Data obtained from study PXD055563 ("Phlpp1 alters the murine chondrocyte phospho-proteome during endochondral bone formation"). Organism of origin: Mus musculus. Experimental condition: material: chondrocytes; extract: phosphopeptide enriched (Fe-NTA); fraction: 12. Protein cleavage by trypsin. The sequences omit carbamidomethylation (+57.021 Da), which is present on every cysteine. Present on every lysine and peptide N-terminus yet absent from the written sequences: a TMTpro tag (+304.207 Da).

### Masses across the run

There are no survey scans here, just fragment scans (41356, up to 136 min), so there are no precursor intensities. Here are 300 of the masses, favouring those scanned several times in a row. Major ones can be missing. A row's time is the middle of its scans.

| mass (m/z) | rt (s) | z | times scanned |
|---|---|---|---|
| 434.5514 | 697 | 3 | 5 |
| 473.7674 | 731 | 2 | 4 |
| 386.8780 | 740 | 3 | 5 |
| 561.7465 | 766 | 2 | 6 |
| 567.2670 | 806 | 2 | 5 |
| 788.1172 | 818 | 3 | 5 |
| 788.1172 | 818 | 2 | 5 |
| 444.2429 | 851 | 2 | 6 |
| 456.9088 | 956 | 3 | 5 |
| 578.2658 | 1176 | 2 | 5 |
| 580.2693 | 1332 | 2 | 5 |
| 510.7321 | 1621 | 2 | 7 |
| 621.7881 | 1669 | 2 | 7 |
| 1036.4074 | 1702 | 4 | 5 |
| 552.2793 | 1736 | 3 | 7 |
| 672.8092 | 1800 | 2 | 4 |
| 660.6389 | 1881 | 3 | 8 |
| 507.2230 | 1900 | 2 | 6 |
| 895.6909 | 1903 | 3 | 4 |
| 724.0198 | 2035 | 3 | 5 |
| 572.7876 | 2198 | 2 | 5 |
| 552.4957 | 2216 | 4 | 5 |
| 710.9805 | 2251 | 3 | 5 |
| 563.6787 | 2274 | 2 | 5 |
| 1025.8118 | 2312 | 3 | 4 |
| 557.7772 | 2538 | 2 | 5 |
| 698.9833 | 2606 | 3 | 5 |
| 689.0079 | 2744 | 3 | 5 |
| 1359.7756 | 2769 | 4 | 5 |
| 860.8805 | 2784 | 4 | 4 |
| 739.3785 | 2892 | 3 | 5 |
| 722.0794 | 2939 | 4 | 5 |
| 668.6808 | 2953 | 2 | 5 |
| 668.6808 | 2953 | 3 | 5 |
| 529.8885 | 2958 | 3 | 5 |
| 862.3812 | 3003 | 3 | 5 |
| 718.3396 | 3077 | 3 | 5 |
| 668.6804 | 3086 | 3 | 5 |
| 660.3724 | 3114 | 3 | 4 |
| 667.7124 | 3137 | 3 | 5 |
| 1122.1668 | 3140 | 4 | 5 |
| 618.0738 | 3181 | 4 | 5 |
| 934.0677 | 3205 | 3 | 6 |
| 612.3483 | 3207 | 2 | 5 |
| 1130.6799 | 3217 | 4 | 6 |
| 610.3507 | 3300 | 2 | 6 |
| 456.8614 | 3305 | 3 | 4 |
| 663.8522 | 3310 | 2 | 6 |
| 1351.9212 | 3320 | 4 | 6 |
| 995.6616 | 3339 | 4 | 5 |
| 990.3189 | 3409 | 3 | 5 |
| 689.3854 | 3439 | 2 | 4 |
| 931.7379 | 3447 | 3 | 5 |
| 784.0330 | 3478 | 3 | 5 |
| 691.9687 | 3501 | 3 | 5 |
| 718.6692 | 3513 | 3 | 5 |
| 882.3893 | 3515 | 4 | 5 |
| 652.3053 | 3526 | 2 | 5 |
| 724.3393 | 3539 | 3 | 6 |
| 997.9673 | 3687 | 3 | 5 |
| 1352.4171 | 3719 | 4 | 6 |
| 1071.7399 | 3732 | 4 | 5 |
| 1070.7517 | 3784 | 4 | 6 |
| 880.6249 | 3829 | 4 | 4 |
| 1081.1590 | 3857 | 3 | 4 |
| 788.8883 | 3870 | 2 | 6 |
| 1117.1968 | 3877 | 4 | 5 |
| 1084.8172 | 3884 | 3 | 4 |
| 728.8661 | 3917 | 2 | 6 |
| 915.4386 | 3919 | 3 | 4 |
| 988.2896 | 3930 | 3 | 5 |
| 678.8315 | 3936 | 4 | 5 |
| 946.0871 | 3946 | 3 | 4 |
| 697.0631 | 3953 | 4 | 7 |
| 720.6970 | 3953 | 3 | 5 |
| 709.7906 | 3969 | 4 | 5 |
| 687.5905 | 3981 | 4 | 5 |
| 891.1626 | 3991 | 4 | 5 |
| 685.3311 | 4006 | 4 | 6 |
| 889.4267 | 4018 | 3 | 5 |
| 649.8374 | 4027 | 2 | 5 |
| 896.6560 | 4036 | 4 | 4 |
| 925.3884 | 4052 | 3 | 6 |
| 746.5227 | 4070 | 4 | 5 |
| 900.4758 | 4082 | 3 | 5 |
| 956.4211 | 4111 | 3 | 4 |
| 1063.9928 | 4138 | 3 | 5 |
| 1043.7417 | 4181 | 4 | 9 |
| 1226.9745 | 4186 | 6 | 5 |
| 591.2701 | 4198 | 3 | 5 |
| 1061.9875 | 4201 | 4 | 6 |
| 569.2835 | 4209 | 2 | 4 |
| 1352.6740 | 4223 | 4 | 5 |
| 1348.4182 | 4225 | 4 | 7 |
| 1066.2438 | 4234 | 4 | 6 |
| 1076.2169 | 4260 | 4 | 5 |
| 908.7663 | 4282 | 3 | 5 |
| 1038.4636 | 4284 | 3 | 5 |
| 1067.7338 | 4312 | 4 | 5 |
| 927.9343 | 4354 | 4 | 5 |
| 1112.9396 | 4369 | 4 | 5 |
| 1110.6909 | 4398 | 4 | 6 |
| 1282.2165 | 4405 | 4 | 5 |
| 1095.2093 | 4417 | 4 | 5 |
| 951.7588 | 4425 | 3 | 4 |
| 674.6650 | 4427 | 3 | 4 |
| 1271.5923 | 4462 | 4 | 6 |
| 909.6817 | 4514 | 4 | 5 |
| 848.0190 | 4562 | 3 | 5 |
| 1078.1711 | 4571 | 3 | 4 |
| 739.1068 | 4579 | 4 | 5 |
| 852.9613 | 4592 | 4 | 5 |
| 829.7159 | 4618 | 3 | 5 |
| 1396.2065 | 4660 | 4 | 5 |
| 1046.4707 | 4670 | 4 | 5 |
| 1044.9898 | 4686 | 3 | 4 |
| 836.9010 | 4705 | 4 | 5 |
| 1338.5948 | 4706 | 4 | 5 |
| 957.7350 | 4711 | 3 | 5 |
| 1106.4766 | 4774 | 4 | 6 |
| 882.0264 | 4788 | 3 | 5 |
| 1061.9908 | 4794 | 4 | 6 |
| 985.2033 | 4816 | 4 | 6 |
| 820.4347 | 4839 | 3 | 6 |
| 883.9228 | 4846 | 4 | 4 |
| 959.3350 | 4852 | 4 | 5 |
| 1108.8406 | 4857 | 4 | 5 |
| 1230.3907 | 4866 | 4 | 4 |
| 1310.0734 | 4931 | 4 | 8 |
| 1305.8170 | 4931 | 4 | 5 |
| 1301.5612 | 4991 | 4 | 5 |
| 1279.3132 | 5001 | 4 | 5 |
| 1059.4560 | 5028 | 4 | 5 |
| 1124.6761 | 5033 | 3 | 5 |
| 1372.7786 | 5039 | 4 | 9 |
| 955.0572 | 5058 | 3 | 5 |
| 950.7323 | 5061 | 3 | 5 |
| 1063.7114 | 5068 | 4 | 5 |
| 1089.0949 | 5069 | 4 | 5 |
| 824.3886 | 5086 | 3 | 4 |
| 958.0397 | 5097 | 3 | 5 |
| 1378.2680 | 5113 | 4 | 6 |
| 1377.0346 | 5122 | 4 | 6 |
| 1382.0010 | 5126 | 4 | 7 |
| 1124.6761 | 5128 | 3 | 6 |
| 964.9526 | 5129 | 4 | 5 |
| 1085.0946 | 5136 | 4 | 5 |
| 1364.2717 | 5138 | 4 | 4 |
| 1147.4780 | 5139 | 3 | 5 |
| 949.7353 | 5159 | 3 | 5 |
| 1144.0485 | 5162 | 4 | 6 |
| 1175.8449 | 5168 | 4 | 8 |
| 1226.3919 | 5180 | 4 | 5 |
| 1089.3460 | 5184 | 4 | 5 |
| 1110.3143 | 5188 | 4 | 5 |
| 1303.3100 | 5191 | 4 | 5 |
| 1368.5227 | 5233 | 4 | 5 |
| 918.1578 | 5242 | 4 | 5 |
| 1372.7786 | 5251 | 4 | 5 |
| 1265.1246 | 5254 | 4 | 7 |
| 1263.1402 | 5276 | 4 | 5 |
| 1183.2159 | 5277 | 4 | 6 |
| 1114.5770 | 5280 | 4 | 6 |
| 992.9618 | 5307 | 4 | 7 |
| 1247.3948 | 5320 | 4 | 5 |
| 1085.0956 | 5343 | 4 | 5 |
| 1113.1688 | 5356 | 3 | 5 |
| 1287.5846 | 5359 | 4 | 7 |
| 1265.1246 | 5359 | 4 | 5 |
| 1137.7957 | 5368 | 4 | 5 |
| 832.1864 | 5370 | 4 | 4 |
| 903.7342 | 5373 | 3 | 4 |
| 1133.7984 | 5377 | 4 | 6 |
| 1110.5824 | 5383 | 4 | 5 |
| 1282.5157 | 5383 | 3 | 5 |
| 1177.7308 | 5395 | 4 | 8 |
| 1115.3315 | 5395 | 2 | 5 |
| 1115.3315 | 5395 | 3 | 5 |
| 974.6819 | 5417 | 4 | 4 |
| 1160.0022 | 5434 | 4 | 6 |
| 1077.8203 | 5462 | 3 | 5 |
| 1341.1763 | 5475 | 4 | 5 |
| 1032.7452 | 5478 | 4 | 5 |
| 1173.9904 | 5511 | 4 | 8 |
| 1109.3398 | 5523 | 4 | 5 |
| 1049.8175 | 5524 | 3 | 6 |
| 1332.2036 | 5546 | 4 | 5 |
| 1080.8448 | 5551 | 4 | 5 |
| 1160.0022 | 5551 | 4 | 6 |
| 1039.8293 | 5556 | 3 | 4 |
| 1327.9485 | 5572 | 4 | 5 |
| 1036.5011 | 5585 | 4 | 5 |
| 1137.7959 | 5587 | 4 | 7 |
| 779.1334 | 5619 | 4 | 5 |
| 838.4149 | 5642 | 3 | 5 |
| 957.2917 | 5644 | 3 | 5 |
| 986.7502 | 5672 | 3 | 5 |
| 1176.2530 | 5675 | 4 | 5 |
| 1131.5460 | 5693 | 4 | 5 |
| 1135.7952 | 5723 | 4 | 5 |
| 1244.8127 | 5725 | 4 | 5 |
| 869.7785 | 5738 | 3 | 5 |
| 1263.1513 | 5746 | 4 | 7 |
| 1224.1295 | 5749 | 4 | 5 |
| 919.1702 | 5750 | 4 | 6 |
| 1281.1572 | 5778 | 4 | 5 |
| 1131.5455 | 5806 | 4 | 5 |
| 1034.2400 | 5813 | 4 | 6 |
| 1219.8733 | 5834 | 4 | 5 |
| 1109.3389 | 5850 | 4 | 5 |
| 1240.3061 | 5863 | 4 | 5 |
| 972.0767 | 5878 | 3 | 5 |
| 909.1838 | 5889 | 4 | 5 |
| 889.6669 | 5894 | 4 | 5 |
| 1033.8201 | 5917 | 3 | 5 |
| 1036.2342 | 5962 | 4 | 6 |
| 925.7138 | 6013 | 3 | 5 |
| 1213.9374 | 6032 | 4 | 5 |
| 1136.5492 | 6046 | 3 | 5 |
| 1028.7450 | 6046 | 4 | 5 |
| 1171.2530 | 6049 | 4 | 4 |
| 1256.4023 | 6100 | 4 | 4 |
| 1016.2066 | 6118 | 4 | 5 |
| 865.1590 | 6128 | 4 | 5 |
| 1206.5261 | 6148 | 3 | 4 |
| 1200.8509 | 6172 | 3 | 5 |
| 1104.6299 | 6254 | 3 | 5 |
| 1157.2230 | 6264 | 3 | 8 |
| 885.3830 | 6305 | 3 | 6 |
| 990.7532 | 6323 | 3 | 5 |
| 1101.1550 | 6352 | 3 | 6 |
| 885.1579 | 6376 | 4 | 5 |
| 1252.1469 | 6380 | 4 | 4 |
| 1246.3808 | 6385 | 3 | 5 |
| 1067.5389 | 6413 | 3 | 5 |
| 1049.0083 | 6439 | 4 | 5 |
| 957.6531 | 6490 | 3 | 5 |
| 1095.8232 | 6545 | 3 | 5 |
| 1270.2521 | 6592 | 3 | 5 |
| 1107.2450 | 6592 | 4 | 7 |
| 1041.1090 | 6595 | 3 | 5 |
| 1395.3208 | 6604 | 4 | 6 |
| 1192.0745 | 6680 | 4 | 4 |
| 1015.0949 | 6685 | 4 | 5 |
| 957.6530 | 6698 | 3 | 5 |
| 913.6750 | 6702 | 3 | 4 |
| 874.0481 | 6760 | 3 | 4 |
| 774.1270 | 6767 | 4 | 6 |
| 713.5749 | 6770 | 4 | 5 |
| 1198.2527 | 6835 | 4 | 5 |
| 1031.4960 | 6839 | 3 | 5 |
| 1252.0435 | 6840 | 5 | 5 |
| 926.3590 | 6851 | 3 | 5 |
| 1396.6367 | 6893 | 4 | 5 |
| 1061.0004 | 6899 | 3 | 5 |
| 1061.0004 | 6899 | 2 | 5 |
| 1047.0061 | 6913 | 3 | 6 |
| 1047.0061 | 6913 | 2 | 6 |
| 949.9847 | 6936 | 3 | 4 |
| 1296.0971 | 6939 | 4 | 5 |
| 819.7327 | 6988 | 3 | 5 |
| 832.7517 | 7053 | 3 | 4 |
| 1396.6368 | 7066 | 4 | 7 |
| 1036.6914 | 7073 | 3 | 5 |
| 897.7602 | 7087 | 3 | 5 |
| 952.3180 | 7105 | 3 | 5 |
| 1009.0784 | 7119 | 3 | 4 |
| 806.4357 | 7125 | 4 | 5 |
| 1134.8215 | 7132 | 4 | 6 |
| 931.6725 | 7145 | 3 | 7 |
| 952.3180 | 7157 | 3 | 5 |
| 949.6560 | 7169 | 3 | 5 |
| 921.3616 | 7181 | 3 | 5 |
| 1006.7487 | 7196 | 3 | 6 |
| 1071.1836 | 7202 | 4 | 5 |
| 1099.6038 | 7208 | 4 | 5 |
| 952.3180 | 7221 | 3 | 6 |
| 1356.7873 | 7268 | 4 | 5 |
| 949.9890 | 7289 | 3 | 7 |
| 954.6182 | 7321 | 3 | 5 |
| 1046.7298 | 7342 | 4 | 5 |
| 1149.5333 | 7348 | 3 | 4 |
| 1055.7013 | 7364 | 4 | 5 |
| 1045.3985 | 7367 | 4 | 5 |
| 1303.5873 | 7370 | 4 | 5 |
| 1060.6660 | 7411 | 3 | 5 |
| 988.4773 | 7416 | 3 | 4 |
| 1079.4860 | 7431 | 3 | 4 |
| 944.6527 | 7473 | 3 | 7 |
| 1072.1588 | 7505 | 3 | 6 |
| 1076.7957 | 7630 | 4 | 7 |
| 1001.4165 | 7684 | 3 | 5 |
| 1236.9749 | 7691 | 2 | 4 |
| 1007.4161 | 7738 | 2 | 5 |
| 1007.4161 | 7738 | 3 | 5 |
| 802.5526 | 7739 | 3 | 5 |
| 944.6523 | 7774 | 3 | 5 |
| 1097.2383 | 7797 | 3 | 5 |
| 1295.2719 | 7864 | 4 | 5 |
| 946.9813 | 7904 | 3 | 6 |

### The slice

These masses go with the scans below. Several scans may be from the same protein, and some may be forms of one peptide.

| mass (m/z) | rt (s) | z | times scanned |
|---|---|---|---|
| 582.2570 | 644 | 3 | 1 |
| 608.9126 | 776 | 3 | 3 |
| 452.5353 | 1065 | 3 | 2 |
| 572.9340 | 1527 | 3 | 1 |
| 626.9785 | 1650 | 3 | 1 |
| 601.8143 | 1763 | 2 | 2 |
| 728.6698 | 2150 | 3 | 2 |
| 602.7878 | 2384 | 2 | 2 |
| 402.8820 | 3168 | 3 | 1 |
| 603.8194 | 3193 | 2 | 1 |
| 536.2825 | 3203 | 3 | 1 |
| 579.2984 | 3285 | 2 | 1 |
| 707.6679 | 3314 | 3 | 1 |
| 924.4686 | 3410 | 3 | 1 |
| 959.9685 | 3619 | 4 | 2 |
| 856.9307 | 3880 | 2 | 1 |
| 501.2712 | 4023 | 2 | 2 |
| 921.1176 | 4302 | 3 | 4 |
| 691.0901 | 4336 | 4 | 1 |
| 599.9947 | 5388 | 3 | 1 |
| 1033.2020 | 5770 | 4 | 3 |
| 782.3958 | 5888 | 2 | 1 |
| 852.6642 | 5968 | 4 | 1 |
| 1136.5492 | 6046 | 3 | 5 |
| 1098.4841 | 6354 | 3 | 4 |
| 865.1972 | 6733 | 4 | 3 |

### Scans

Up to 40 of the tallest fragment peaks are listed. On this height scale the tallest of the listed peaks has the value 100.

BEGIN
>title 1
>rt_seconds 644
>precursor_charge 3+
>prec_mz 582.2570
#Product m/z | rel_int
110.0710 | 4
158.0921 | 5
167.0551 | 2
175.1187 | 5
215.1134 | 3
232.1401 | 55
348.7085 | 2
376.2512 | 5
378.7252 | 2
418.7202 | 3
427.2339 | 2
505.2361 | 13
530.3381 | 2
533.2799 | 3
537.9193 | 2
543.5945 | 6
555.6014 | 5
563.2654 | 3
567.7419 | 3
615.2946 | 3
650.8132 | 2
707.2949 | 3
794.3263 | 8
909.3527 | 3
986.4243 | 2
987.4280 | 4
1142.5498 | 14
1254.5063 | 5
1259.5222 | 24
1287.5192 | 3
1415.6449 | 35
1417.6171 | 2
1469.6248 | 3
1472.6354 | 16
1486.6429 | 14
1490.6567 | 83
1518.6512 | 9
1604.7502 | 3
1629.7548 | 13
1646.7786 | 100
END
Leading candidate: AHS[Phospho]RDSSDSADGR
Reliability: very strong, 99%
Fragment annotation:
232.14	y2
1415.64	b11-H3PO4
1142.55	b8-H3PO4
505.24	y5
794.33	y8
175.12	y1
158.09	y1-NH3
376.25	b1
110.07	immonium H
909.35	y9
567.74	y11-H3PO4++
615.29	b9-H3PO4++
215.11	y2-NH3
707.29	y7
650.81	b10-H3PO4++
427.23	b5-H3PO4++

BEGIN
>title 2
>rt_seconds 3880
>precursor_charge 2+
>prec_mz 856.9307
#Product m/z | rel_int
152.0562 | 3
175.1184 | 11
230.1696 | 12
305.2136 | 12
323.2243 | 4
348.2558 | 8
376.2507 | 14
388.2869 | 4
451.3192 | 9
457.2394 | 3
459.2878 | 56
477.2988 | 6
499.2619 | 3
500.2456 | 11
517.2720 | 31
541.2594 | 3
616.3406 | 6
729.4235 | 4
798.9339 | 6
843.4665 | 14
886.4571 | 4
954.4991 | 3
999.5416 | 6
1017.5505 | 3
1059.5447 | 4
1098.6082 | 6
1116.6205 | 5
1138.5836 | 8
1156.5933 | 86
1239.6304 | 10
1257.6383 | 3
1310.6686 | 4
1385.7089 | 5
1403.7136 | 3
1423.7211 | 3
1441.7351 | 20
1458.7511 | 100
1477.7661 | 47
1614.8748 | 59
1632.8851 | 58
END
Leading candidate: AT[Phospho]PSENLVPSSAR
Reliability: very strong, 99%
Fragment annotation:
1156.59	y11
459.29	b2-H3PO4
517.27	y5
376.25	b1
843.47	y8
305.21	whole tag
500.25	y5-NH3
175.12	y1
1239.63	y12-H3PO4
348.26	a1
1138.58	y11-H2O
999.54	b7-H3PO4
1098.61	b8-H3PO4
616.34	y6
886.46	b6-H3PO4
729.42	y7
1059.54	y10
499.26	y5-H2O
954.50	y9-H2O
541.26	internal-PSENL

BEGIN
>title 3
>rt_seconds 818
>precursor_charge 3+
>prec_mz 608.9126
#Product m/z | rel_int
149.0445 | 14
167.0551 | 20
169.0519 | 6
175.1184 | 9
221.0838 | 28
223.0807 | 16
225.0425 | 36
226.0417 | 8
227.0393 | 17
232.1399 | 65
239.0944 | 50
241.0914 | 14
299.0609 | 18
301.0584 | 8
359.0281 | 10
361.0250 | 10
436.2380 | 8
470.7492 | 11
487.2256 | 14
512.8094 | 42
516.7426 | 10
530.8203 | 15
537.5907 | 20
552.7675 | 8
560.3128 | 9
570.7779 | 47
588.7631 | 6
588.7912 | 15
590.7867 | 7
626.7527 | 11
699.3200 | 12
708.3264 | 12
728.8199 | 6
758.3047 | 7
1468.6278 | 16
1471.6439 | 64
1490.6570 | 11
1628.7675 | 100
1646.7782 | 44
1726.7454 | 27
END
Leading candidate: AHSRDS[Phospho]SDS[Phospho]ADGR
Reliability: moderate, 75%
Fragment annotation:
232.14	y2
487.23	y5-H3PO4
470.75	b6-H3PO4++
175.12	y1
436.24	b5++

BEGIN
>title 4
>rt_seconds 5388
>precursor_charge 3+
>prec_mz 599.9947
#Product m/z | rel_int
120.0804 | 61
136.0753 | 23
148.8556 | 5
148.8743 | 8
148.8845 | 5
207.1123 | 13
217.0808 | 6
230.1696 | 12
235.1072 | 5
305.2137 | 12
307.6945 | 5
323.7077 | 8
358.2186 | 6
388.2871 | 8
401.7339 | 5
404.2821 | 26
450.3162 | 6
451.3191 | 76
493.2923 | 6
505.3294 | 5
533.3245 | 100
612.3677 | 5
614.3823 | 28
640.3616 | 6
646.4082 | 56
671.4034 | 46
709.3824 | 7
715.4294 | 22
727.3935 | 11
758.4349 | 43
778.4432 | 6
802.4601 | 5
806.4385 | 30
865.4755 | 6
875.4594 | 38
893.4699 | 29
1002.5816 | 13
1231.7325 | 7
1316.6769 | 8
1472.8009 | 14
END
Leading candidate: VELCSFSGYK
Reliability: very strong, 99%
Fragment annotation:
533.32	b2
451.32	y1
120.08	immonium F
646.41	b3
671.40	y3
758.43	y4
875.46	b5-H2O
806.44	b4
893.47	b5
614.38	y2
404.28	b1
136.08	immonium Y
207.11	internal-SF-CO
305.21	whole tag
865.48	a5
778.44	a4
235.11	internal-SF
505.33	a2
307.69	y2++

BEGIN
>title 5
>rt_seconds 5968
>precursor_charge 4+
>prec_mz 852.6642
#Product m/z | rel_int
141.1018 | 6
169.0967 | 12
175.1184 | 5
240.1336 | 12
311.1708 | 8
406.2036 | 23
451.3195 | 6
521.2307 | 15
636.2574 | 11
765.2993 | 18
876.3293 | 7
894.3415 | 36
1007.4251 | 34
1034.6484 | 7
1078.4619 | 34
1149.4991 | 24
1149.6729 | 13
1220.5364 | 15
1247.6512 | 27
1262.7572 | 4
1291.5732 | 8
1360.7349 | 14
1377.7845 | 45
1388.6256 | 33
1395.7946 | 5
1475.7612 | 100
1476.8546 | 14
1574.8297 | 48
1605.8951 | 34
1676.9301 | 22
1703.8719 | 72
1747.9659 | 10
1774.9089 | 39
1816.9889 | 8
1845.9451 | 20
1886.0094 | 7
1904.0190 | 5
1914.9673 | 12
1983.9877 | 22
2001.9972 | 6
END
Leading candidate: KDS[Phospho]LDLDVEAASSPAAAALEEDDSSGR
Reliability: very strong, 99%
Fragment annotation:
1475.76	b7
1703.87	b9
1574.83	b8
1377.78	b7-H3PO4
1774.91	b10
894.34	y8
1605.90	b9-H3PO4
1007.43	y9
1078.46	y10
1388.63	y14
1247.65	b5
1149.50	y11
406.20	y4
1676.93	b10-H3PO4
1845.95	b11
765.30	y7
1220.54	y12
521.23	y5
1476.85	b8-H3PO4
1360.73	b6
1149.67	b5-H3PO4
240.13	internal-PAA
1914.97	b12-H2O
169.10	internal-PA
636.26	y6
1747.97	b11-H3PO4
311.17	internal-PAAA
1291.57	y13
1034.65	b4-H3PO4
876.33	y8-H2O
2002.00	b13-H2O
141.10	internal-PA-CO
175.12	y1
1262.76	b6-H3PO4

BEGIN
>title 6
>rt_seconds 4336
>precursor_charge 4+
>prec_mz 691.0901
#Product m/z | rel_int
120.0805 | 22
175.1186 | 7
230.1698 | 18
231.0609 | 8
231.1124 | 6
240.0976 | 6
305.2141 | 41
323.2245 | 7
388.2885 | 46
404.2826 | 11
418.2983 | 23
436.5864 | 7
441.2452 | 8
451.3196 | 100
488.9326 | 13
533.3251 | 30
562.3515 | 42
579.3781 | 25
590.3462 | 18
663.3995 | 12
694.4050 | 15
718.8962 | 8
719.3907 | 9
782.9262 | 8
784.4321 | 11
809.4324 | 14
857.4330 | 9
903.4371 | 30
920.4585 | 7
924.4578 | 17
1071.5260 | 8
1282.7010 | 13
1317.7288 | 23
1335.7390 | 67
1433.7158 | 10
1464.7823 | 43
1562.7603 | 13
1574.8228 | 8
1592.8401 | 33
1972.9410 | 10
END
Leading candidate: LDGES[Phospho]DKEQFDDDQK
Reliability: very strong, 99%
Fragment annotation:
451.32	y1
1335.74	b7-H3PO4
1464.78	b8-H3PO4
562.35	a3
305.21	whole tag
1592.84	b9-H3PO4
903.44	b6-H3PO4
533.33	b2
579.38	y2
418.30	b1
120.08	immonium F
590.35	b3
924.46	y5
694.41	y3
809.43	y4
1562.76	b8
1433.72	b7
719.39	b4
1071.53	y6
231.06	internal-DD

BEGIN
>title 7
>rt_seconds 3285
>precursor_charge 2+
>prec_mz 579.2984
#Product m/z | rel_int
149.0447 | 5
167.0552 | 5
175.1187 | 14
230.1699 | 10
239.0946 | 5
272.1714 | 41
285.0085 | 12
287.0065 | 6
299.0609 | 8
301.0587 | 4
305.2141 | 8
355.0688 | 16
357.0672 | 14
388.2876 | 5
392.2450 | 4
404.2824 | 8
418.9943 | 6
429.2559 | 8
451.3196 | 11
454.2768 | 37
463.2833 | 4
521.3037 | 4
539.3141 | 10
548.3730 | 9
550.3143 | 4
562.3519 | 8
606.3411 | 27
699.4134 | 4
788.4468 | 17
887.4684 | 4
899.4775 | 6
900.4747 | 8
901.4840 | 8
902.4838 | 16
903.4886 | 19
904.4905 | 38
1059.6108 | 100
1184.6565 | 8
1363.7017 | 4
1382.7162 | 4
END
Leading candidate: SVDS[Phospho]LPR
Reliability: weak, 55%
Fragment annotation:
272.17	y2
454.28	y4-H3PO4
606.34	b3
788.45	b5-H3PO4
175.12	y1
305.21	whole tag
392.25	b1

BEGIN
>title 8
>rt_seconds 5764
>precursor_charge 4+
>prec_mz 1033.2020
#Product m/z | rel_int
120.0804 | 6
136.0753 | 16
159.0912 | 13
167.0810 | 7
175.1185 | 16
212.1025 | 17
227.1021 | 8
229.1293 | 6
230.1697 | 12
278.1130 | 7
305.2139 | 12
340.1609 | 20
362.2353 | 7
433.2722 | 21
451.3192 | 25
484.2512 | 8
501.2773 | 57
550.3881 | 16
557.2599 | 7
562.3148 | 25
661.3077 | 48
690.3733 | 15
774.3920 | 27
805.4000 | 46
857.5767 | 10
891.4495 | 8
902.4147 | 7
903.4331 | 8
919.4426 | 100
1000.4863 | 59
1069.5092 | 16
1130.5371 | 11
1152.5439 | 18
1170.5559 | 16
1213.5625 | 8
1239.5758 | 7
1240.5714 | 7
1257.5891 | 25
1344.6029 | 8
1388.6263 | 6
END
Leading candidate: GAEQDNPNQYSWGENYAASSGLMSTS[Phospho]PELCPTQR
Reliability: very strong, 98%
Fragment annotation:
919.44	b6
1000.49	y8
501.28	y4
661.31	y5
805.40	b5
774.39	y6
1257.59	y11-H3PO4
562.31	b3
433.27	b2
340.16	internal-PNQ
212.10	internal-NP
1069.51	y9-H3PO4
175.12	y1
1170.56	y10-H3PO4
136.08	immonium Y
690.37	b4
159.09	immonium W
305.21	whole tag
1130.54	b8
484.25	y4-NH3
891.45	a6
903.43	y7
227.10	internal-PE
278.11	internal-NY
902.41	b6-NH3
362.24	b1
1388.63	y12-H3PO4

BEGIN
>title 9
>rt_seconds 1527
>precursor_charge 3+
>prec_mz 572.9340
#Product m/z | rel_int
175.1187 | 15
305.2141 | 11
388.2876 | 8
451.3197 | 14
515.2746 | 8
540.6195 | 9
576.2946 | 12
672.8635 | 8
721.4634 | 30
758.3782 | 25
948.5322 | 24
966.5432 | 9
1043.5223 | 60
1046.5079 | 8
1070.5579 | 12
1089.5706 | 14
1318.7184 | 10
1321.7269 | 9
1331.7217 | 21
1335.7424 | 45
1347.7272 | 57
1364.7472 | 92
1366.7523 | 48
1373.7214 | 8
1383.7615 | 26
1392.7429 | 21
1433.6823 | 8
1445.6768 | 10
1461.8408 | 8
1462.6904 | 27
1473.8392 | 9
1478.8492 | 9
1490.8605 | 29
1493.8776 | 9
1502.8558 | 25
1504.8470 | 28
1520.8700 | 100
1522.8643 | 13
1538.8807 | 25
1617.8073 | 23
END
Leading candidate: S[Phospho]SDERPVSGQDR
Reliability: weak, 45%
Alternative assignments: SS[Phospho]DERPVSGQDR, weak, 45%
The site of the modification is ambiguous.
Fragment annotation (best match):
1043.52	y9
758.38	y7
175.12	y1
576.29	b3-H3PO4
305.21	whole tag

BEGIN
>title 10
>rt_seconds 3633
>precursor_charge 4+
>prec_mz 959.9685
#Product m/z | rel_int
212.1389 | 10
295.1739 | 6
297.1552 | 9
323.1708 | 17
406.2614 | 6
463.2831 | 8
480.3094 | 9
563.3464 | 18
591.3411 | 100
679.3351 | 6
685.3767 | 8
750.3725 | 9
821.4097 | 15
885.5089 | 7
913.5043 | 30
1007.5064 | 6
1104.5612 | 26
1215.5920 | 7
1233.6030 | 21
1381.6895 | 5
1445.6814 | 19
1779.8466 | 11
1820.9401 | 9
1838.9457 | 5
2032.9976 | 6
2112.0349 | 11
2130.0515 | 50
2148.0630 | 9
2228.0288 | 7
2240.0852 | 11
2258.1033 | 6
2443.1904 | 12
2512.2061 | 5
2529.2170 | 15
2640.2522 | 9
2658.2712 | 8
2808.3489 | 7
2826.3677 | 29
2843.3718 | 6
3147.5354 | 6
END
Leading candidate: TGQPPQPAQSGQQPPRPPAS[Phospho]PDEPSVAASSVGSSR
Reliability: very strong, 98%
Fragment annotation:
591.34	b3
2130.05	y22-H3PO4
913.50	b6
2826.37	y29-H3PO4
1104.56	y12
1233.60	y13
1445.68	y15
563.35	a3
323.17	internal-QPP
821.41	y9
2443.19	y25-H3PO4
1779.85	y19-H3PO4
297.16	internal-QPA
750.37	y8
463.28	b2
2658.27	y27-H3PO4
1215.59	y13-H2O
885.51	a6
2228.03	y22
2033.00	y21-H3PO4
2258.10	y23-H3PO4
1007.51	y11
406.26	b1
679.34	y7

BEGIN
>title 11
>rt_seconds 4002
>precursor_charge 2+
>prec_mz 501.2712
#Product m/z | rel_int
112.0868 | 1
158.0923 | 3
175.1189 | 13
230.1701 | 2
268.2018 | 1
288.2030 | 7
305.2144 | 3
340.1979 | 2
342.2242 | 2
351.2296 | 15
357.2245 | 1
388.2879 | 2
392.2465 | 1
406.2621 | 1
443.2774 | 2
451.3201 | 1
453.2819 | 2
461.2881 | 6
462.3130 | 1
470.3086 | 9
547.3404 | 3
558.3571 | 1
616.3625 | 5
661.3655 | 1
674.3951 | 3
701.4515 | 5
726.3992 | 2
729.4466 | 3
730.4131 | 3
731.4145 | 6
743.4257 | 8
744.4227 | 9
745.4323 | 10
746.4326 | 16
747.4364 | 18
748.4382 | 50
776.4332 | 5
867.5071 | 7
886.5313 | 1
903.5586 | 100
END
Leading candidate: unknown

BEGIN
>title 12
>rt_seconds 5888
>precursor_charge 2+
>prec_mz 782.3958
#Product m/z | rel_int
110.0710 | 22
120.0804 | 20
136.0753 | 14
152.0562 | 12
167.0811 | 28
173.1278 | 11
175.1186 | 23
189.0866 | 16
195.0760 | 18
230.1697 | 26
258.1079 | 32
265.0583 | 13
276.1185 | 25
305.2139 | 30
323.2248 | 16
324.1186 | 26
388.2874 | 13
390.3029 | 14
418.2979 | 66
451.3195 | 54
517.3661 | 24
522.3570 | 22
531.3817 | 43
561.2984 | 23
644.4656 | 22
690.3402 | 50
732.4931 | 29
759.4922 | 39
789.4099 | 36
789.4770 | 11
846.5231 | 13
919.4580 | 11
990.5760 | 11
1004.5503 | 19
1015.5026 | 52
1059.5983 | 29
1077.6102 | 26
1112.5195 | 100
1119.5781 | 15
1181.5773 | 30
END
Leading candidate: LIIDSSGSIS[Phospho]ST
Reliability: weak, 60%
Alternative assignments: LIIDSSGSISS[Phospho]T, very weak, 30%
The site of the modification is ambiguous.
Fragment annotation (best match):
418.30	b1
531.38	b2
759.49	b4
305.21	whole tag
1059.60	b8-H2O
1077.61	b8
276.12	y3-H3PO4
644.47	b3
189.09	y2-H2O
390.30	a1
846.52	b5
990.58	b7

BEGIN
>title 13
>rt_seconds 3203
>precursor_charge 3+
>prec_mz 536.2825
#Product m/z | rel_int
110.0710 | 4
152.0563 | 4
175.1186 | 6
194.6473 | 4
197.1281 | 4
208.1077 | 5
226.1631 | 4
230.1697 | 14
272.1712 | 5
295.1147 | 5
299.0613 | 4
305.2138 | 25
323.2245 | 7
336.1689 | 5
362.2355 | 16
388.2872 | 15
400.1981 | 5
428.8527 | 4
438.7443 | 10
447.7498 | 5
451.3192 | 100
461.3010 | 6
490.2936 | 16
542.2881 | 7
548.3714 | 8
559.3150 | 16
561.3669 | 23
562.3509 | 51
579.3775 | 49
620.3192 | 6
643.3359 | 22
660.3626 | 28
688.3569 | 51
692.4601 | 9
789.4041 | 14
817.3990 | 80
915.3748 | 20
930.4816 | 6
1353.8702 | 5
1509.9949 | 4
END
Leading candidate: GQS[Phospho]EEIQK
Reliability: very strong, 99%
Fragment annotation:
451.32	y1
817.40	b5-H3PO4
562.35	y2-NH3
688.36	b4-H3PO4
579.38	y2
305.21	whole tag
561.37	y2-H2O
915.37	b5
362.24	b1
559.32	b3-H3PO4
490.29	b2
692.46	y3
930.48	b6-H3PO4
226.16	y1++

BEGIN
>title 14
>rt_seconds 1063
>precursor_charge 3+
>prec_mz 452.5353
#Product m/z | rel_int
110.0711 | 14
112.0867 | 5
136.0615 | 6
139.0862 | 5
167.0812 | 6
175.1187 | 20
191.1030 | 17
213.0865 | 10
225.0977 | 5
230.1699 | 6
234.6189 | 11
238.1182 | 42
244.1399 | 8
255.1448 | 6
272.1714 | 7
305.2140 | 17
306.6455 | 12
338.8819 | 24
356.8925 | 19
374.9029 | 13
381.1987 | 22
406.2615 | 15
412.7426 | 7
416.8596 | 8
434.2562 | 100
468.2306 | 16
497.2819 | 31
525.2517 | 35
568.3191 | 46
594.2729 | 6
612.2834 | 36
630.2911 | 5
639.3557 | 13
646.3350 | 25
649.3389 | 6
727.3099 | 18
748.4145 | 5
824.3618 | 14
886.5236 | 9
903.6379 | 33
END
Leading candidate: EPDSGSHS[Phospho]R
Reliability: very strong, 99%
Fragment annotation:
434.26	b1
612.28	y6-H3PO4
525.25	y5-H3PO4
646.34	b3
381.20	y3-H3PO4
175.12	y1
727.31	y7-H3PO4
305.21	whole tag
191.10	y3-H3PO4++
468.23	y4-H3PO4
406.26	a1
824.36	y8-H3PO4
110.07	immonium H
306.65	y6-H3PO4++
234.62	y4-H3PO4++
213.09	internal-PD
244.14	y2-H3PO4
112.09	immonium R-NH3
225.10	internal-SH

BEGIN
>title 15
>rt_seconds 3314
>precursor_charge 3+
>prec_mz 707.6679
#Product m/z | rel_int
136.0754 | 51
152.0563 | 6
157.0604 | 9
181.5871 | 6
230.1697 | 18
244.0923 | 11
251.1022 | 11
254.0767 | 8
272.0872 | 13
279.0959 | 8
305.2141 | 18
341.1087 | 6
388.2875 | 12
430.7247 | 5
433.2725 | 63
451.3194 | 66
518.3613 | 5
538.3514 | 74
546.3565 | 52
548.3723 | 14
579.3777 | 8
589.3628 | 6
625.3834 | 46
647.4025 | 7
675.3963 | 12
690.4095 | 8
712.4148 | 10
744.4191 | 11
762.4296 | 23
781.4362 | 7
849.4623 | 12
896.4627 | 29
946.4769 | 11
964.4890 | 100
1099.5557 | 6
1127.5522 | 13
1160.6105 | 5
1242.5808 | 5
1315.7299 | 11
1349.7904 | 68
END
Leading candidate: QIESSDYDS[Phospho]SSSK
Reliability: strong, 90%
Alternative assignments: QIESSDYDSS[Phospho]SSK, very weak, 10%
The site of the modification is ambiguous.
Fragment annotation (best match):
964.49	b6
538.35	y2
451.32	y1
433.27	b1
546.36	b2
136.08	immonium Y
625.38	y3
896.46	y6-H3PO4
762.43	b4
305.21	whole tag
1127.55	b7
849.46	b5
675.40	b3
946.48	b6-H2O
251.10	internal-DY-CO
744.42	b4-H2O
712.41	y4
279.10	internal-DY
781.44	y5-H3PO4
647.40	a3
1099.56	a7
1242.58	b8
518.36	a2

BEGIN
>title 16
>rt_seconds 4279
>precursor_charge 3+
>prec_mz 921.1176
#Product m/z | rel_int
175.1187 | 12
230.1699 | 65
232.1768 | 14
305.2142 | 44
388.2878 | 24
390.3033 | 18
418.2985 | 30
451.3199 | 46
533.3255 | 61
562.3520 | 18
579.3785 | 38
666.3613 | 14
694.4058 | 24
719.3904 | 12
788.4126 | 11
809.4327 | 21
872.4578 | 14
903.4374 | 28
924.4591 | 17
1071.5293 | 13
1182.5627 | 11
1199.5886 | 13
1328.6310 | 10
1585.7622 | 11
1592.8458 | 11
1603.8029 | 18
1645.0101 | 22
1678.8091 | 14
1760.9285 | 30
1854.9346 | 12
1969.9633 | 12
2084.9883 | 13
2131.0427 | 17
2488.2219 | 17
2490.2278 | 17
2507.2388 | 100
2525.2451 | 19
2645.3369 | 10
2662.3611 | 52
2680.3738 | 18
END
The same neutral mass as scan 6, at another charge. The peaks in common include scan 6's b2, b4, y1, y2, y3, y4, y5 and y6.
Leading candidate: LDGES[Phospho]DKEQFDDDQK
Reliability: very strong, 99%
Fragment annotation:
533.33	b2
451.32	y1
305.21	whole tag
579.38	y2
1760.93	y9
418.30	b1
903.44	b6-H3PO4
694.41	y3
809.43	y4
390.30	a1
562.35	a3
924.46	y5
2131.04	y13-H3PO4
872.46	y9-NH3++
1071.53	y6
1199.59	y7
2084.99	b13-H3PO4
719.39	b4
1854.93	b11-H3PO4
1969.96	b12-H3PO4
788.41	b5-H3PO4
1182.56	y7-NH3
1592.85	b9-H3PO4
1328.63	y8

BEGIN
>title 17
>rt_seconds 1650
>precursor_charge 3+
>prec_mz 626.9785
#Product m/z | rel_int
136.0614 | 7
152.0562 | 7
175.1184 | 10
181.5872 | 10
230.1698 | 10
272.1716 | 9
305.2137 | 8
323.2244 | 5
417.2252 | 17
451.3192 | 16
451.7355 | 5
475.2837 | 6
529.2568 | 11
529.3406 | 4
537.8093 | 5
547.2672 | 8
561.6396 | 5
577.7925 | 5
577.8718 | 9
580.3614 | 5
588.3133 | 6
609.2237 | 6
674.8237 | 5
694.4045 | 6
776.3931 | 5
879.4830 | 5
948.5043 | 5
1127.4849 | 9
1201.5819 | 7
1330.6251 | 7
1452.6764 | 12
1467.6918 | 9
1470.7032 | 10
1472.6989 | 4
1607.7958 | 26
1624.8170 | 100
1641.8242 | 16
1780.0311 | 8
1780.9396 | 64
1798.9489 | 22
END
Leading candidate: RQEDS[Phospho]GQNEK
Reliability: strong, 90%
Fragment annotation:
417.23	b4++
451.32	y1
305.21	whole tag
1330.63	b9-H3PO4
1201.58	b8-H3PO4
694.40	y3
879.48	y5
451.74	b5-H3PO4++
948.50	y6-H3PO4
580.36	y2

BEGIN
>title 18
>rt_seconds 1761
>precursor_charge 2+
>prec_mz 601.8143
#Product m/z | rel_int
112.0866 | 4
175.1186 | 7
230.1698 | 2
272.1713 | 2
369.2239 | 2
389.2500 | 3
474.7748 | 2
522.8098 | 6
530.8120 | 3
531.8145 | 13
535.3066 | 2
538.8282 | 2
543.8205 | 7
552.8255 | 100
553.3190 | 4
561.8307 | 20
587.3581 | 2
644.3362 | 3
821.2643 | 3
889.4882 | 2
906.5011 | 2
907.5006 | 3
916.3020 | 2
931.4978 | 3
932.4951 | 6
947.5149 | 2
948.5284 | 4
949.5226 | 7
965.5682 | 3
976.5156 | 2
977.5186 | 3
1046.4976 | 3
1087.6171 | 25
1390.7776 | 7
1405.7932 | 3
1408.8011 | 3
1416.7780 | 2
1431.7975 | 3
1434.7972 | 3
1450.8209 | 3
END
Leading candidate: RGS[Phospho]ELTR
Reliability: strong, 95%
Fragment annotation:
552.83	prec-H3PO4++
175.12	y1
112.09	immonium R-NH3
389.25	y3
644.34	y6-H3PO4
587.36	b3-H3PO4

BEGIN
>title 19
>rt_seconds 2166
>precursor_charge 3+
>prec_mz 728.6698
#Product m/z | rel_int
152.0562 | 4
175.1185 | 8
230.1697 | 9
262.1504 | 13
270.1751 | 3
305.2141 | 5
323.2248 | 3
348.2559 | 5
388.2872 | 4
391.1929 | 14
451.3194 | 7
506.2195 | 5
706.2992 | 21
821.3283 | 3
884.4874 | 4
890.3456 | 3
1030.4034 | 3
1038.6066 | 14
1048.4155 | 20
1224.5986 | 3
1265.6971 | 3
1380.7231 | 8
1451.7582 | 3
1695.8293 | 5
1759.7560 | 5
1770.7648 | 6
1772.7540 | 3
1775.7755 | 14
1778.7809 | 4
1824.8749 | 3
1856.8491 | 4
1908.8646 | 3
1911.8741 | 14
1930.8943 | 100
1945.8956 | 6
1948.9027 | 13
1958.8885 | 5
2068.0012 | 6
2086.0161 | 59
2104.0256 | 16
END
Leading candidate: GKEDSAS[Phospho]DAEDESR
Reliability: moderate, 70%
Alternative assignments: GKEDS[Phospho]ASDAEDESR, very weak, 25%
The site of the modification is ambiguous.
Fragment annotation (best match):
706.30	y6
1048.42	y10-H3PO4
391.19	y3
1038.61	b4
262.15	y2
175.12	y1
1380.72	b8-H3PO4
1695.83	b11-H3PO4
305.21	whole tag
506.22	y4
1824.87	b12-H3PO4
890.35	y8-H3PO4
821.33	y7
1451.76	b9-H3PO4
1265.70	b7-H3PO4

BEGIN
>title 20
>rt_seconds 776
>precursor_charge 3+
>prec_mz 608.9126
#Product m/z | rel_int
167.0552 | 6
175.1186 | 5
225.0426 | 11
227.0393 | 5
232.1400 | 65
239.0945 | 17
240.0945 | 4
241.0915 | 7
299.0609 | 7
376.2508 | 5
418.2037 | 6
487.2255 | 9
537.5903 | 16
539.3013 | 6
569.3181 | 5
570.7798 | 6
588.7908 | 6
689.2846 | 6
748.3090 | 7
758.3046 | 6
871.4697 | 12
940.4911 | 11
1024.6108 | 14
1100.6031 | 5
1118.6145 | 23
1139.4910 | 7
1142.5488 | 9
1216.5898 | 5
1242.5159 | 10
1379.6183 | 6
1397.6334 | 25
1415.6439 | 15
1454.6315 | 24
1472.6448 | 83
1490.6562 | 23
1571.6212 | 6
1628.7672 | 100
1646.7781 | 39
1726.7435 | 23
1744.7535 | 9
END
Compared with scan 1, the neutral mass is about 79.97 Da heavier. The peaks in common include that scan's b1, y1 and y2.
Leading candidate: AHSRDS[Phospho]SDS[Phospho]ADGR
Reliability: strong, 95%
Fragment annotation:
232.14	y2
871.47	b5
940.49	b6-H3PO4
487.23	y5-H3PO4
1142.55	b8-H3PO4
748.31	b11-H3PO4++
689.28	y7-H3PO4
418.20	y4
175.12	y1
376.25	b1

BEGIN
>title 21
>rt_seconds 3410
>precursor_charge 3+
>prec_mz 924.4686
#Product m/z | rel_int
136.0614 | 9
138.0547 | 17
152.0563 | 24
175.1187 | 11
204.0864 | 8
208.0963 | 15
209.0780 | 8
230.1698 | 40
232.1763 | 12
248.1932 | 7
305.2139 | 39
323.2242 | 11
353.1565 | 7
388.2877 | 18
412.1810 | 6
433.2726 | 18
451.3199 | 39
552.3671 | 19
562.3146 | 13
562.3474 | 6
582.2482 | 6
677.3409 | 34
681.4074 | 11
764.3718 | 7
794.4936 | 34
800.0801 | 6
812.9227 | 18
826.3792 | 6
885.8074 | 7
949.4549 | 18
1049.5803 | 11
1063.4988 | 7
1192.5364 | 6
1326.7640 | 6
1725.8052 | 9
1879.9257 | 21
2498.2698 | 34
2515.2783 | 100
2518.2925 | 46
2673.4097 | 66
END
Leading candidate: QEDSGQNEKAS[Phospho]DLETK
Reliability: very strong, 99%
Fragment annotation:
305.21	whole tag
451.32	y1
677.34	b3
794.49	y4
1879.93	b12-H3PO4
552.37	y2
812.92	b9++
949.45	b6
433.27	b1
562.31	b2
681.41	y3
1049.58	y7-H3PO4
1063.50	b7
764.37	b4
1192.54	b8

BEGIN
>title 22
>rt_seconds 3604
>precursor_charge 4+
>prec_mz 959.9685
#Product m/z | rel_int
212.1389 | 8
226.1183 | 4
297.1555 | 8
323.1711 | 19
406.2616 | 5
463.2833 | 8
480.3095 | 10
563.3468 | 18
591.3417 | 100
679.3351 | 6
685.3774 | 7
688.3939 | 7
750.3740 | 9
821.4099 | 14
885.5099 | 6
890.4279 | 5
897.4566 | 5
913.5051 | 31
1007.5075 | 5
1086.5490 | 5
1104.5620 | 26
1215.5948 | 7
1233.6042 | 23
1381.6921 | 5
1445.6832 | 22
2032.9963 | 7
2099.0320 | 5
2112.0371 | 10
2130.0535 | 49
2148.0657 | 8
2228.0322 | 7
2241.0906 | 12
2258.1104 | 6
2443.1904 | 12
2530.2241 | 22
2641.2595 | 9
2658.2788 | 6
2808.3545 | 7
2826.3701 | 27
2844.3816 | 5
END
The same precursor as scan 10 and at about the same time. Recurring here: that scan's y7, y8, y9, y11, y12, y13, y15 and y22.
Leading candidate: TGQPPQPAQSGQQPPRPPAS[Phospho]PDEPSVAASSVGSSR
Reliability: very strong, 98%
Fragment annotation:
591.34	b3
2130.05	y22-H3PO4
913.51	b6
2826.37	y29-H3PO4
1104.56	y12
1233.60	y13
2530.22	y26-H3PO4
1445.68	y15
323.17	internal-QPP
563.35	a3
821.41	y9
2443.19	y25-H3PO4
750.37	y8
297.16	internal-QPA
463.28	b2
2228.03	y22
1215.59	y13-H2O
688.39	b4
2033.00	y21-H3PO4
2658.28	y27-H3PO4
2258.11	y23-H3PO4
885.51	a6
679.34	y7
1086.55	y12-H2O
1007.51	y11
890.43	y19-H3PO4++
406.26	b1
226.12	internal-QP

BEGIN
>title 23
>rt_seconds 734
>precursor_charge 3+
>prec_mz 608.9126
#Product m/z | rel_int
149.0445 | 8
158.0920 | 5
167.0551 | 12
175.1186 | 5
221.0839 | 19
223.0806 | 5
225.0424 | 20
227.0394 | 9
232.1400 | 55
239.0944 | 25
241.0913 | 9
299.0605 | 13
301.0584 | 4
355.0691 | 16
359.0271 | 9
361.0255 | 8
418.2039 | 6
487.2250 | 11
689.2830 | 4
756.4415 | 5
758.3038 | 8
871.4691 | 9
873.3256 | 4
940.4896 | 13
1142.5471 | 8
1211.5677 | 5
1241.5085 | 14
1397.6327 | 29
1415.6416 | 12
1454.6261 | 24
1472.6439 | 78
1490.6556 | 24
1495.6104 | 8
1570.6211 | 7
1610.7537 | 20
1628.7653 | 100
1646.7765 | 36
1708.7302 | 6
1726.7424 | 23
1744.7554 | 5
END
The same precursor as scan 20. The peaks in common include that scan's b5, y1, y2 and y4.
Leading candidate: AHSRDS[Phospho]SDS[Phospho]ADGR
Reliability: strong, 95%
Fragment annotation:
232.14	y2
940.49	b6-H3PO4
487.23	y5-H3PO4
871.47	b5
1142.55	b8-H3PO4
1495.61	b11-H3PO4
418.20	y4
175.12	y1
756.44	b4
158.09	y1-NH3
689.28	y7-H3PO4

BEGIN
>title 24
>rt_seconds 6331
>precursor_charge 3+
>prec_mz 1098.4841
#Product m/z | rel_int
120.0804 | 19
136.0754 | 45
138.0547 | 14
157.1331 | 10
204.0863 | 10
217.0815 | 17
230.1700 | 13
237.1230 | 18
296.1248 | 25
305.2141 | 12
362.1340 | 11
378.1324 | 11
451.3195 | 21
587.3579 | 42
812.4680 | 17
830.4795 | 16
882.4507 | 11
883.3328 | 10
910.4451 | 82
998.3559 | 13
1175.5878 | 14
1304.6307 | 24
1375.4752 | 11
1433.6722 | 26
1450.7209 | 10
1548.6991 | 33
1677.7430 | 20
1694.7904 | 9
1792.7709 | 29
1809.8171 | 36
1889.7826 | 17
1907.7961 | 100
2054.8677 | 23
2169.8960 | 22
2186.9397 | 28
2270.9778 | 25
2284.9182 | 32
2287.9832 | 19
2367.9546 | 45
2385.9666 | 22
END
Leading candidate: GRS[Phospho]PQPPAEEDEDDFDDTLVAIDTYN
Reliability: very strong, 99%
Fragment annotation:
1907.80	b14
910.45	b5
136.08	immonium Y
2367.95	b18-H2O
587.36	b3-H3PO4
1809.82	b14-H3PO4
1548.70	b11
2284.92	b17
1792.77	b13
2186.94	b17-H3PO4
1433.67	b10
296.12	y2
1304.63	b9
2054.87	b15
2169.90	b16
2385.97	b18
1677.74	b12
120.08	immonium F
2287.98	b18-H3PO4
812.47	b5-H3PO4
1889.78	b14-H2O
217.08	internal-DT
1175.59	b8
305.21	whole tag
882.45	a5
378.13	internal-DDF
1450.72	b11-H3PO4
1694.79	b13-H3PO4

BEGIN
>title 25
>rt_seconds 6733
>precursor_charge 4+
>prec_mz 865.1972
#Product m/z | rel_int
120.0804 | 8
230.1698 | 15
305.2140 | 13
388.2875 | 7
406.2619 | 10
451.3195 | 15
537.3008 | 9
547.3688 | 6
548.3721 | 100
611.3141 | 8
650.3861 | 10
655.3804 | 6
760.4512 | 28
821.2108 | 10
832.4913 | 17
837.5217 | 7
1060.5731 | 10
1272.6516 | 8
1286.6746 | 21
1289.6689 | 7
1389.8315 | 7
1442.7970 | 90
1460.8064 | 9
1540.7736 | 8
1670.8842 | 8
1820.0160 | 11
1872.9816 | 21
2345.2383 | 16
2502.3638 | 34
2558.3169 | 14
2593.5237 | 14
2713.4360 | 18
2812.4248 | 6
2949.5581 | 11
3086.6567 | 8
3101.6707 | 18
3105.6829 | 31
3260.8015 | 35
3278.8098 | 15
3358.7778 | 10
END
Leading candidate: TMIIS[Phospho]PERLDPFADGGKT[Phospho]PDPK
Reliability: strong, 90%
Fragment annotation:
548.37	y2
1442.80	b10-H3PO4
760.45	y4
1872.98	b14-H3PO4
832.49	b5-H3PO4
451.32	y1
305.21	whole tag
1820.02	y12-H3PO4
650.39	b3
406.26	b1
537.30	b2
1540.77	b10
611.31	internal-PERLD
120.08	immonium F
1389.83	y8-H3PO4
2812.42	b20-H3PO4

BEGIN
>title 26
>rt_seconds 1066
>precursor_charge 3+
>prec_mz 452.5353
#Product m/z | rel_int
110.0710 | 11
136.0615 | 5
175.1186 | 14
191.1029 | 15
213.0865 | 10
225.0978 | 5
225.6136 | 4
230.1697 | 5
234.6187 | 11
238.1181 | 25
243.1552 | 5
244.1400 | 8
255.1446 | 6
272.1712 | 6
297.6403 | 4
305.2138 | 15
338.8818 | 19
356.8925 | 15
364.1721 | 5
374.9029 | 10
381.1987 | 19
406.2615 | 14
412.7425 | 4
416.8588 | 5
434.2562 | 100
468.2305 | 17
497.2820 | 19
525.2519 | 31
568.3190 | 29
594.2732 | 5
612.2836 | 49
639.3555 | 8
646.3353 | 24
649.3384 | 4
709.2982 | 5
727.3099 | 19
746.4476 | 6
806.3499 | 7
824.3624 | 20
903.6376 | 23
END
Same precursor as scan 14 and at about the same time. Recurring here: scan 14's b1, b3 and y1.
Leading candidate: EPDSGSHS[Phospho]R
Reliability: very strong, 99%
Fragment annotation:
434.26	b1
612.28	y6-H3PO4
525.25	y5-H3PO4
646.34	b3
824.36	y8-H3PO4
381.20	y3-H3PO4
727.31	y7-H3PO4
468.23	y4-H3PO4
191.10	y3-H3PO4++
305.21	whole tag
175.12	y1
406.26	a1
110.07	immonium H
234.62	y4-H3PO4++
213.09	internal-PD
244.14	y2-H3PO4
225.10	internal-SH

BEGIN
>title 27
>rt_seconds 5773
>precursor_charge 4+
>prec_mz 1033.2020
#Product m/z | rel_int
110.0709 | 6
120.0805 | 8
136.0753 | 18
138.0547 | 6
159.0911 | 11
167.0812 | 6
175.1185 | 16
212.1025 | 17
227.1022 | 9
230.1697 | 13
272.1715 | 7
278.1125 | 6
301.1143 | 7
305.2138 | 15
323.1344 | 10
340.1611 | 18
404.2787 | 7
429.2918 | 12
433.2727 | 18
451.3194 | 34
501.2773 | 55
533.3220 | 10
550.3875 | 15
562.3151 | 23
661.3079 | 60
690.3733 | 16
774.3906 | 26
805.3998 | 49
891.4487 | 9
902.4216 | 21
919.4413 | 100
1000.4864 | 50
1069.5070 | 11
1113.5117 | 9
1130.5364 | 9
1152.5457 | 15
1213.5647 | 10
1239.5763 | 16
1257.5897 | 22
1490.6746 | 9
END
Same precursor as scan 8 and at about the same time. The peaks in common include scan 8's b5, b6, b8, y1, y4, y5, y6 and y8.
Leading candidate: GAEQDNPNQYSWGENYAASSGLMSTS[Phospho]PELCPTQR
Reliability: strong, 85%
Fragment annotation:
919.44	b6
661.31	y5
501.28	y4
1000.49	y8
805.40	b5
774.39	y6
562.32	b3
1257.59	y11-H3PO4
902.42	b6-NH3
433.27	b2
136.08	immonium Y
340.16	internal-PNQ
212.10	internal-NP
690.37	b4
175.12	y1
305.21	whole tag
1069.51	y9-H3PO4
159.09	immonium W
891.45	a6
1130.54	b8
1113.51	b8-NH3
1490.67	b11-H2O
227.10	internal-PE
301.11	internal-GEN
278.11	internal-NY

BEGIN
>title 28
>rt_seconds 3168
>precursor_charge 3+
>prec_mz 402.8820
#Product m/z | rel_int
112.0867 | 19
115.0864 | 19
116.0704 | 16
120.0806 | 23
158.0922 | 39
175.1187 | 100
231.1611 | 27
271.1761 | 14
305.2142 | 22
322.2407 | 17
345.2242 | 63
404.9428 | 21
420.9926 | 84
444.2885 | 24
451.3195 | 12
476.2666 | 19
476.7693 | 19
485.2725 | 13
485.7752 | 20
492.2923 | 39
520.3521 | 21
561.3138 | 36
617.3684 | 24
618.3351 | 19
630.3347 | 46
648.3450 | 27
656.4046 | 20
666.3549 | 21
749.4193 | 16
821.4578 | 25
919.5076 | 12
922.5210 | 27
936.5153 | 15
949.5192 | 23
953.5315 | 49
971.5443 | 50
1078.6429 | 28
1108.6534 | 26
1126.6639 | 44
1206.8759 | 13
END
Leading candidate: RSS[Phospho]FGLR
Reliability: moderate, 75%
Alternative assignments: RS[Phospho]SFGLR, very weak, 25%
The site of the modification is ambiguous.
Fragment annotation (best match):
175.12	y1
345.22	y3
158.09	y1-NH3
492.29	y4
561.31	y5-H3PO4
231.16	b1++
648.35	y6-H3PO4
821.46	b5-H3PO4
617.37	b3-H3PO4
120.08	immonium F
305.21	whole tag
520.35	a2
112.09	immonium R-NH3
271.18	y2-NH3

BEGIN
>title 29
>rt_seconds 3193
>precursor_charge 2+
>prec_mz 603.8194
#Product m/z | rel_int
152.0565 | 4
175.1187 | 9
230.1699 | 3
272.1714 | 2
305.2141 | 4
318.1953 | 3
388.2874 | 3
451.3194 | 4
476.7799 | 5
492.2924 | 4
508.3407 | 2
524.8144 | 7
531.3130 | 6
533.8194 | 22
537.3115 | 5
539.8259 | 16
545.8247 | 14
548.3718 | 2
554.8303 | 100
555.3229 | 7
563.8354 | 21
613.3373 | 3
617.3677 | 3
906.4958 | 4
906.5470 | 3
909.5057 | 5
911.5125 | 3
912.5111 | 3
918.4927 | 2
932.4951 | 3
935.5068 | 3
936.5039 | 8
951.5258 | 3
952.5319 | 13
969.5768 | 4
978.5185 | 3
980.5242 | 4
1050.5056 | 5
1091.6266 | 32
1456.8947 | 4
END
Leading candidate: RS[Phospho]SFGLR
Reliability: weak, 45%
Alternative assignments: RSS[Phospho]FGLR, weak, 45%
The site of the modification is ambiguous.
Fragment annotation (best match):
554.83	prec-H3PO4++
175.12	y1
305.21	whole tag
492.29	y4
617.37	b3-H3PO4

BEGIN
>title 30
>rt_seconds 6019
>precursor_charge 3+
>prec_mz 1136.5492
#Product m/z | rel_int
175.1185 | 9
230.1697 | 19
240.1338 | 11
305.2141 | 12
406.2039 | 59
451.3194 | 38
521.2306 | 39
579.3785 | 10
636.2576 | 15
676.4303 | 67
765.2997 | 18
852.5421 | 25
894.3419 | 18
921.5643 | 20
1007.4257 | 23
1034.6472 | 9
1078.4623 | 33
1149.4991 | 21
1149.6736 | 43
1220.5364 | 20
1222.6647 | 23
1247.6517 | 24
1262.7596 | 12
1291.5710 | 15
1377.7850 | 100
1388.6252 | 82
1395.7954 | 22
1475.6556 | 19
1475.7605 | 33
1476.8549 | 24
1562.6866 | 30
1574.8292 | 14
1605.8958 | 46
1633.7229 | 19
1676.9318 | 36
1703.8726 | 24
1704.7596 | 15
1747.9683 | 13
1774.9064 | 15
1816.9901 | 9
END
Same neutral mass as scan 5, at another charge. Shared peaks include scan 5's y7, y8, y9, y10, y11, y12, y13 and y14.
Leading candidate: KDS[Phospho]LDLDVEAASSPAAAALEEDDSSGR
Reliability: very strong, 99%
Fragment annotation:
1377.79	b7-H3PO4
1388.63	y14
406.20	y4
1605.90	b9-H3PO4
1149.67	b5-H3PO4
521.23	y5
1676.93	b10-H3PO4
1078.46	y10
1475.76	b7
1562.69	y16
852.54	b2
1476.85	b8-H3PO4
1247.65	b5
1703.87	b9
1007.43	y9
1149.50	y11
921.56	b3-H3PO4
1220.54	y12
1475.66	y15
1633.72	y17
894.34	y8
765.30	y7
1704.76	y18
636.26	y6
1774.91	b10
1291.57	y13
1574.83	b8
1747.97	b11-H3PO4
305.21	whole tag
1262.76	b6-H3PO4
240.13	internal-PAA
175.12	y1
1034.65	b4-H3PO4

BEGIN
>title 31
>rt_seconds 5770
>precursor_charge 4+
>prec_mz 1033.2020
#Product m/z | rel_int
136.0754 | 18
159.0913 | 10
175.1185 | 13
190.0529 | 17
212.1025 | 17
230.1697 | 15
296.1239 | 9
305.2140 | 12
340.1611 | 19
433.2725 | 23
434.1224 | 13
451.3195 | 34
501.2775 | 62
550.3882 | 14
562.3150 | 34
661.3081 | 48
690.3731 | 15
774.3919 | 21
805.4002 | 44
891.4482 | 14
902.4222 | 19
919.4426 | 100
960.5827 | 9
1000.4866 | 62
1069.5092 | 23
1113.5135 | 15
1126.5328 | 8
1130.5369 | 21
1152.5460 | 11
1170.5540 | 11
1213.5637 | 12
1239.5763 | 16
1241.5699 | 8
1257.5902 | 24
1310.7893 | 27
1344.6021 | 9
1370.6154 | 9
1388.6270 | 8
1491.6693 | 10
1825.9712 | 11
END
Same precursor as scan 8 and at about the same time. Shared peaks include that scan's b5, b6, b8, y1, y4, y5, y6 and y8.
Leading candidate: GAEQDNPNQYSWGENYAASSGLMSTS[Phospho]PELCPTQR
Reliability: strong, 90%
Fragment annotation:
919.44	b6
501.28	y4
1000.49	y8
661.31	y5
805.40	b5
562.32	b3
1257.59	y11-H3PO4
1069.51	y9-H3PO4
433.27	b2
1130.54	b8
774.39	y6
340.16	internal-PNQ
902.42	b6-NH3
136.08	immonium Y
212.10	internal-NP
690.37	b4
1113.51	b8-NH3
891.45	a6
175.12	y1
305.21	whole tag
1170.55	y10-H3PO4
1491.67	b11-NH3
159.09	immonium W
1388.63	y12-H3PO4
1241.57	b9-NH3

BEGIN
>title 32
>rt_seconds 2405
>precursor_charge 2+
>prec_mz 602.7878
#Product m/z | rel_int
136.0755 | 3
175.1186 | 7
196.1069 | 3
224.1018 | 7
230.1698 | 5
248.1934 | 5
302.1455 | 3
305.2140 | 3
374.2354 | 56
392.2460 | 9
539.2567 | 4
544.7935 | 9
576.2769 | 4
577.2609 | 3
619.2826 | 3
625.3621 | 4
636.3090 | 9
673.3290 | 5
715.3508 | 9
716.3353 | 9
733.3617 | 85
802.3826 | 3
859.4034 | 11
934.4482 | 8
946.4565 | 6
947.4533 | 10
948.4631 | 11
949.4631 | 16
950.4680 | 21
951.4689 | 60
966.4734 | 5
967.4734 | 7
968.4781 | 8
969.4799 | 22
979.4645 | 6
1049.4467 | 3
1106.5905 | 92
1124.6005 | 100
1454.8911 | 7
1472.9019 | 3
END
Leading candidate: S[Phospho]PPGYGSR
Reliability: very strong, 99%
Fragment annotation:
733.36	y7
716.34	y7-NH3
715.35	y7-H2O
636.31	y6
175.12	y1
625.36	b4-H3PO4
539.26	y5
305.21	whole tag
302.15	y3-NH3
136.08	immonium Y
619.28	y6-NH3

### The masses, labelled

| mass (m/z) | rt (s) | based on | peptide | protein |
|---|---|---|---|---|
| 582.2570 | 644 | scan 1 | AHS[Phospho]RDSSDSADGR | Cpsf7 |
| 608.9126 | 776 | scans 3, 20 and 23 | AHSRDS[Phospho]SDS[Phospho]ADGR | Cpsf7 |
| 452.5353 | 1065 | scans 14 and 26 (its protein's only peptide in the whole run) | EPDSGSHS[Phospho]R | Wwtr1 (rests on one peptide) |
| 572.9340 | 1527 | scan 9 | S[Phospho]SDERPVSGQDR (site uncertain) | Snip1 |
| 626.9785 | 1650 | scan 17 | RQEDS[Phospho]GQNEK | Coil |
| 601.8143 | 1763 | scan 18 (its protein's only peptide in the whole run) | RGS[Phospho]ELTR | Dennd2a (rests on one peptide) |
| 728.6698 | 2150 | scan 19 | GKEDSAS[Phospho]DAEDESR (site uncertain) | Cdca7l |
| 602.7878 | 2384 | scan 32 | S[Phospho]PPGYGSR | Slbp |
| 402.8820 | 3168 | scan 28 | RSS[Phospho]FGLR (site uncertain) | Cdca7l |
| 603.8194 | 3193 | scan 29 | RS[Phospho]SFGLR (site uncertain) | Cdca7l |
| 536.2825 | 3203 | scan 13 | GQS[Phospho]EEIQK | Rpl24 |
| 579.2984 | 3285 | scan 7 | SVDS[Phospho]LPR (uncertain) | Camsap2, if the peptide is right |
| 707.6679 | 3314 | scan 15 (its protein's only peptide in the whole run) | QIESSDYDS[Phospho]SSSK (site uncertain) | Ing4 (rests on one peptide) |
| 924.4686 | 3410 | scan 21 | QEDSGQNEKAS[Phospho]DLETK | Coil |
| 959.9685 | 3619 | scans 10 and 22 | TGQPPQPAQSGQQPPRPPAS[Phospho]PDEPSVAASSVGSSR | Mtcl2 |
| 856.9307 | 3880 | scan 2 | AT[Phospho]PSENLVPSSAR | Cpsf7 |
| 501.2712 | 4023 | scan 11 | unknown | - |
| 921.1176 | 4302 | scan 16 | LDGES[Phospho]DKEQFDDDQK | Camsap2 |
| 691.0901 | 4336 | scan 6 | LDGES[Phospho]DKEQFDDDQK | Camsap2 |
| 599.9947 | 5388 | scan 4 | VELCSFSGYK | Rpl24 |
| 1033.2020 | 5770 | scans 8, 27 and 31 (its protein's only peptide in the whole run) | GAEQDNPNQYSWGENYAASSGLMSTS[Phospho]PELCPTQR | Pank4 (rests on one peptide) |
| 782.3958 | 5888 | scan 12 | LIIDSSGSIS[Phospho]ST (site uncertain) | Coil |
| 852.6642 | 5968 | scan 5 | KDS[Phospho]LDLDVEAASSPAAAALEEDDSSGR | Rmdn3 |
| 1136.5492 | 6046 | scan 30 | KDS[Phospho]LDLDVEAASSPAAAALEEDDSSGR | Rmdn3 |
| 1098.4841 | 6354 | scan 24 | GRS[Phospho]PQPPAEEDEDDFDDTLVAIDTYN | Hnrnpul1 |
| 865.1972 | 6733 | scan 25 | TMIIS[Phospho]PERLDPFADGGKT[Phospho]PDPK | Sf3b1 |

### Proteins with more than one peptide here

- Scans 1, 2, 20 and 23: 2 peptides of Cleavage and polyadenylation specificity factor subunit 7 (Cpsf7, Q8BTV2). These scans cover residues 189-214 of its 471 residues. Scan 3 may belong here too.
- Scans 4 and 13: 2 peptides of Large ribosomal subunit protein eL24 (Rpl24, Q8BP67). These scans cover residues 3-12 and 62-69 of its 157 residues.
- Scans 12, 17 and 21: 3 peptides of Coilin (Coil, Q5SU73). These scans cover residues 135-151 and 559-570 of its 570 residues.
- Scans 19, 28 and 29: 2 peptides of Cell division cycle-associated 7-like protein (Cdca7l, Q922M5). These scans cover residues 134-140 and 179-192 of its 438 residues.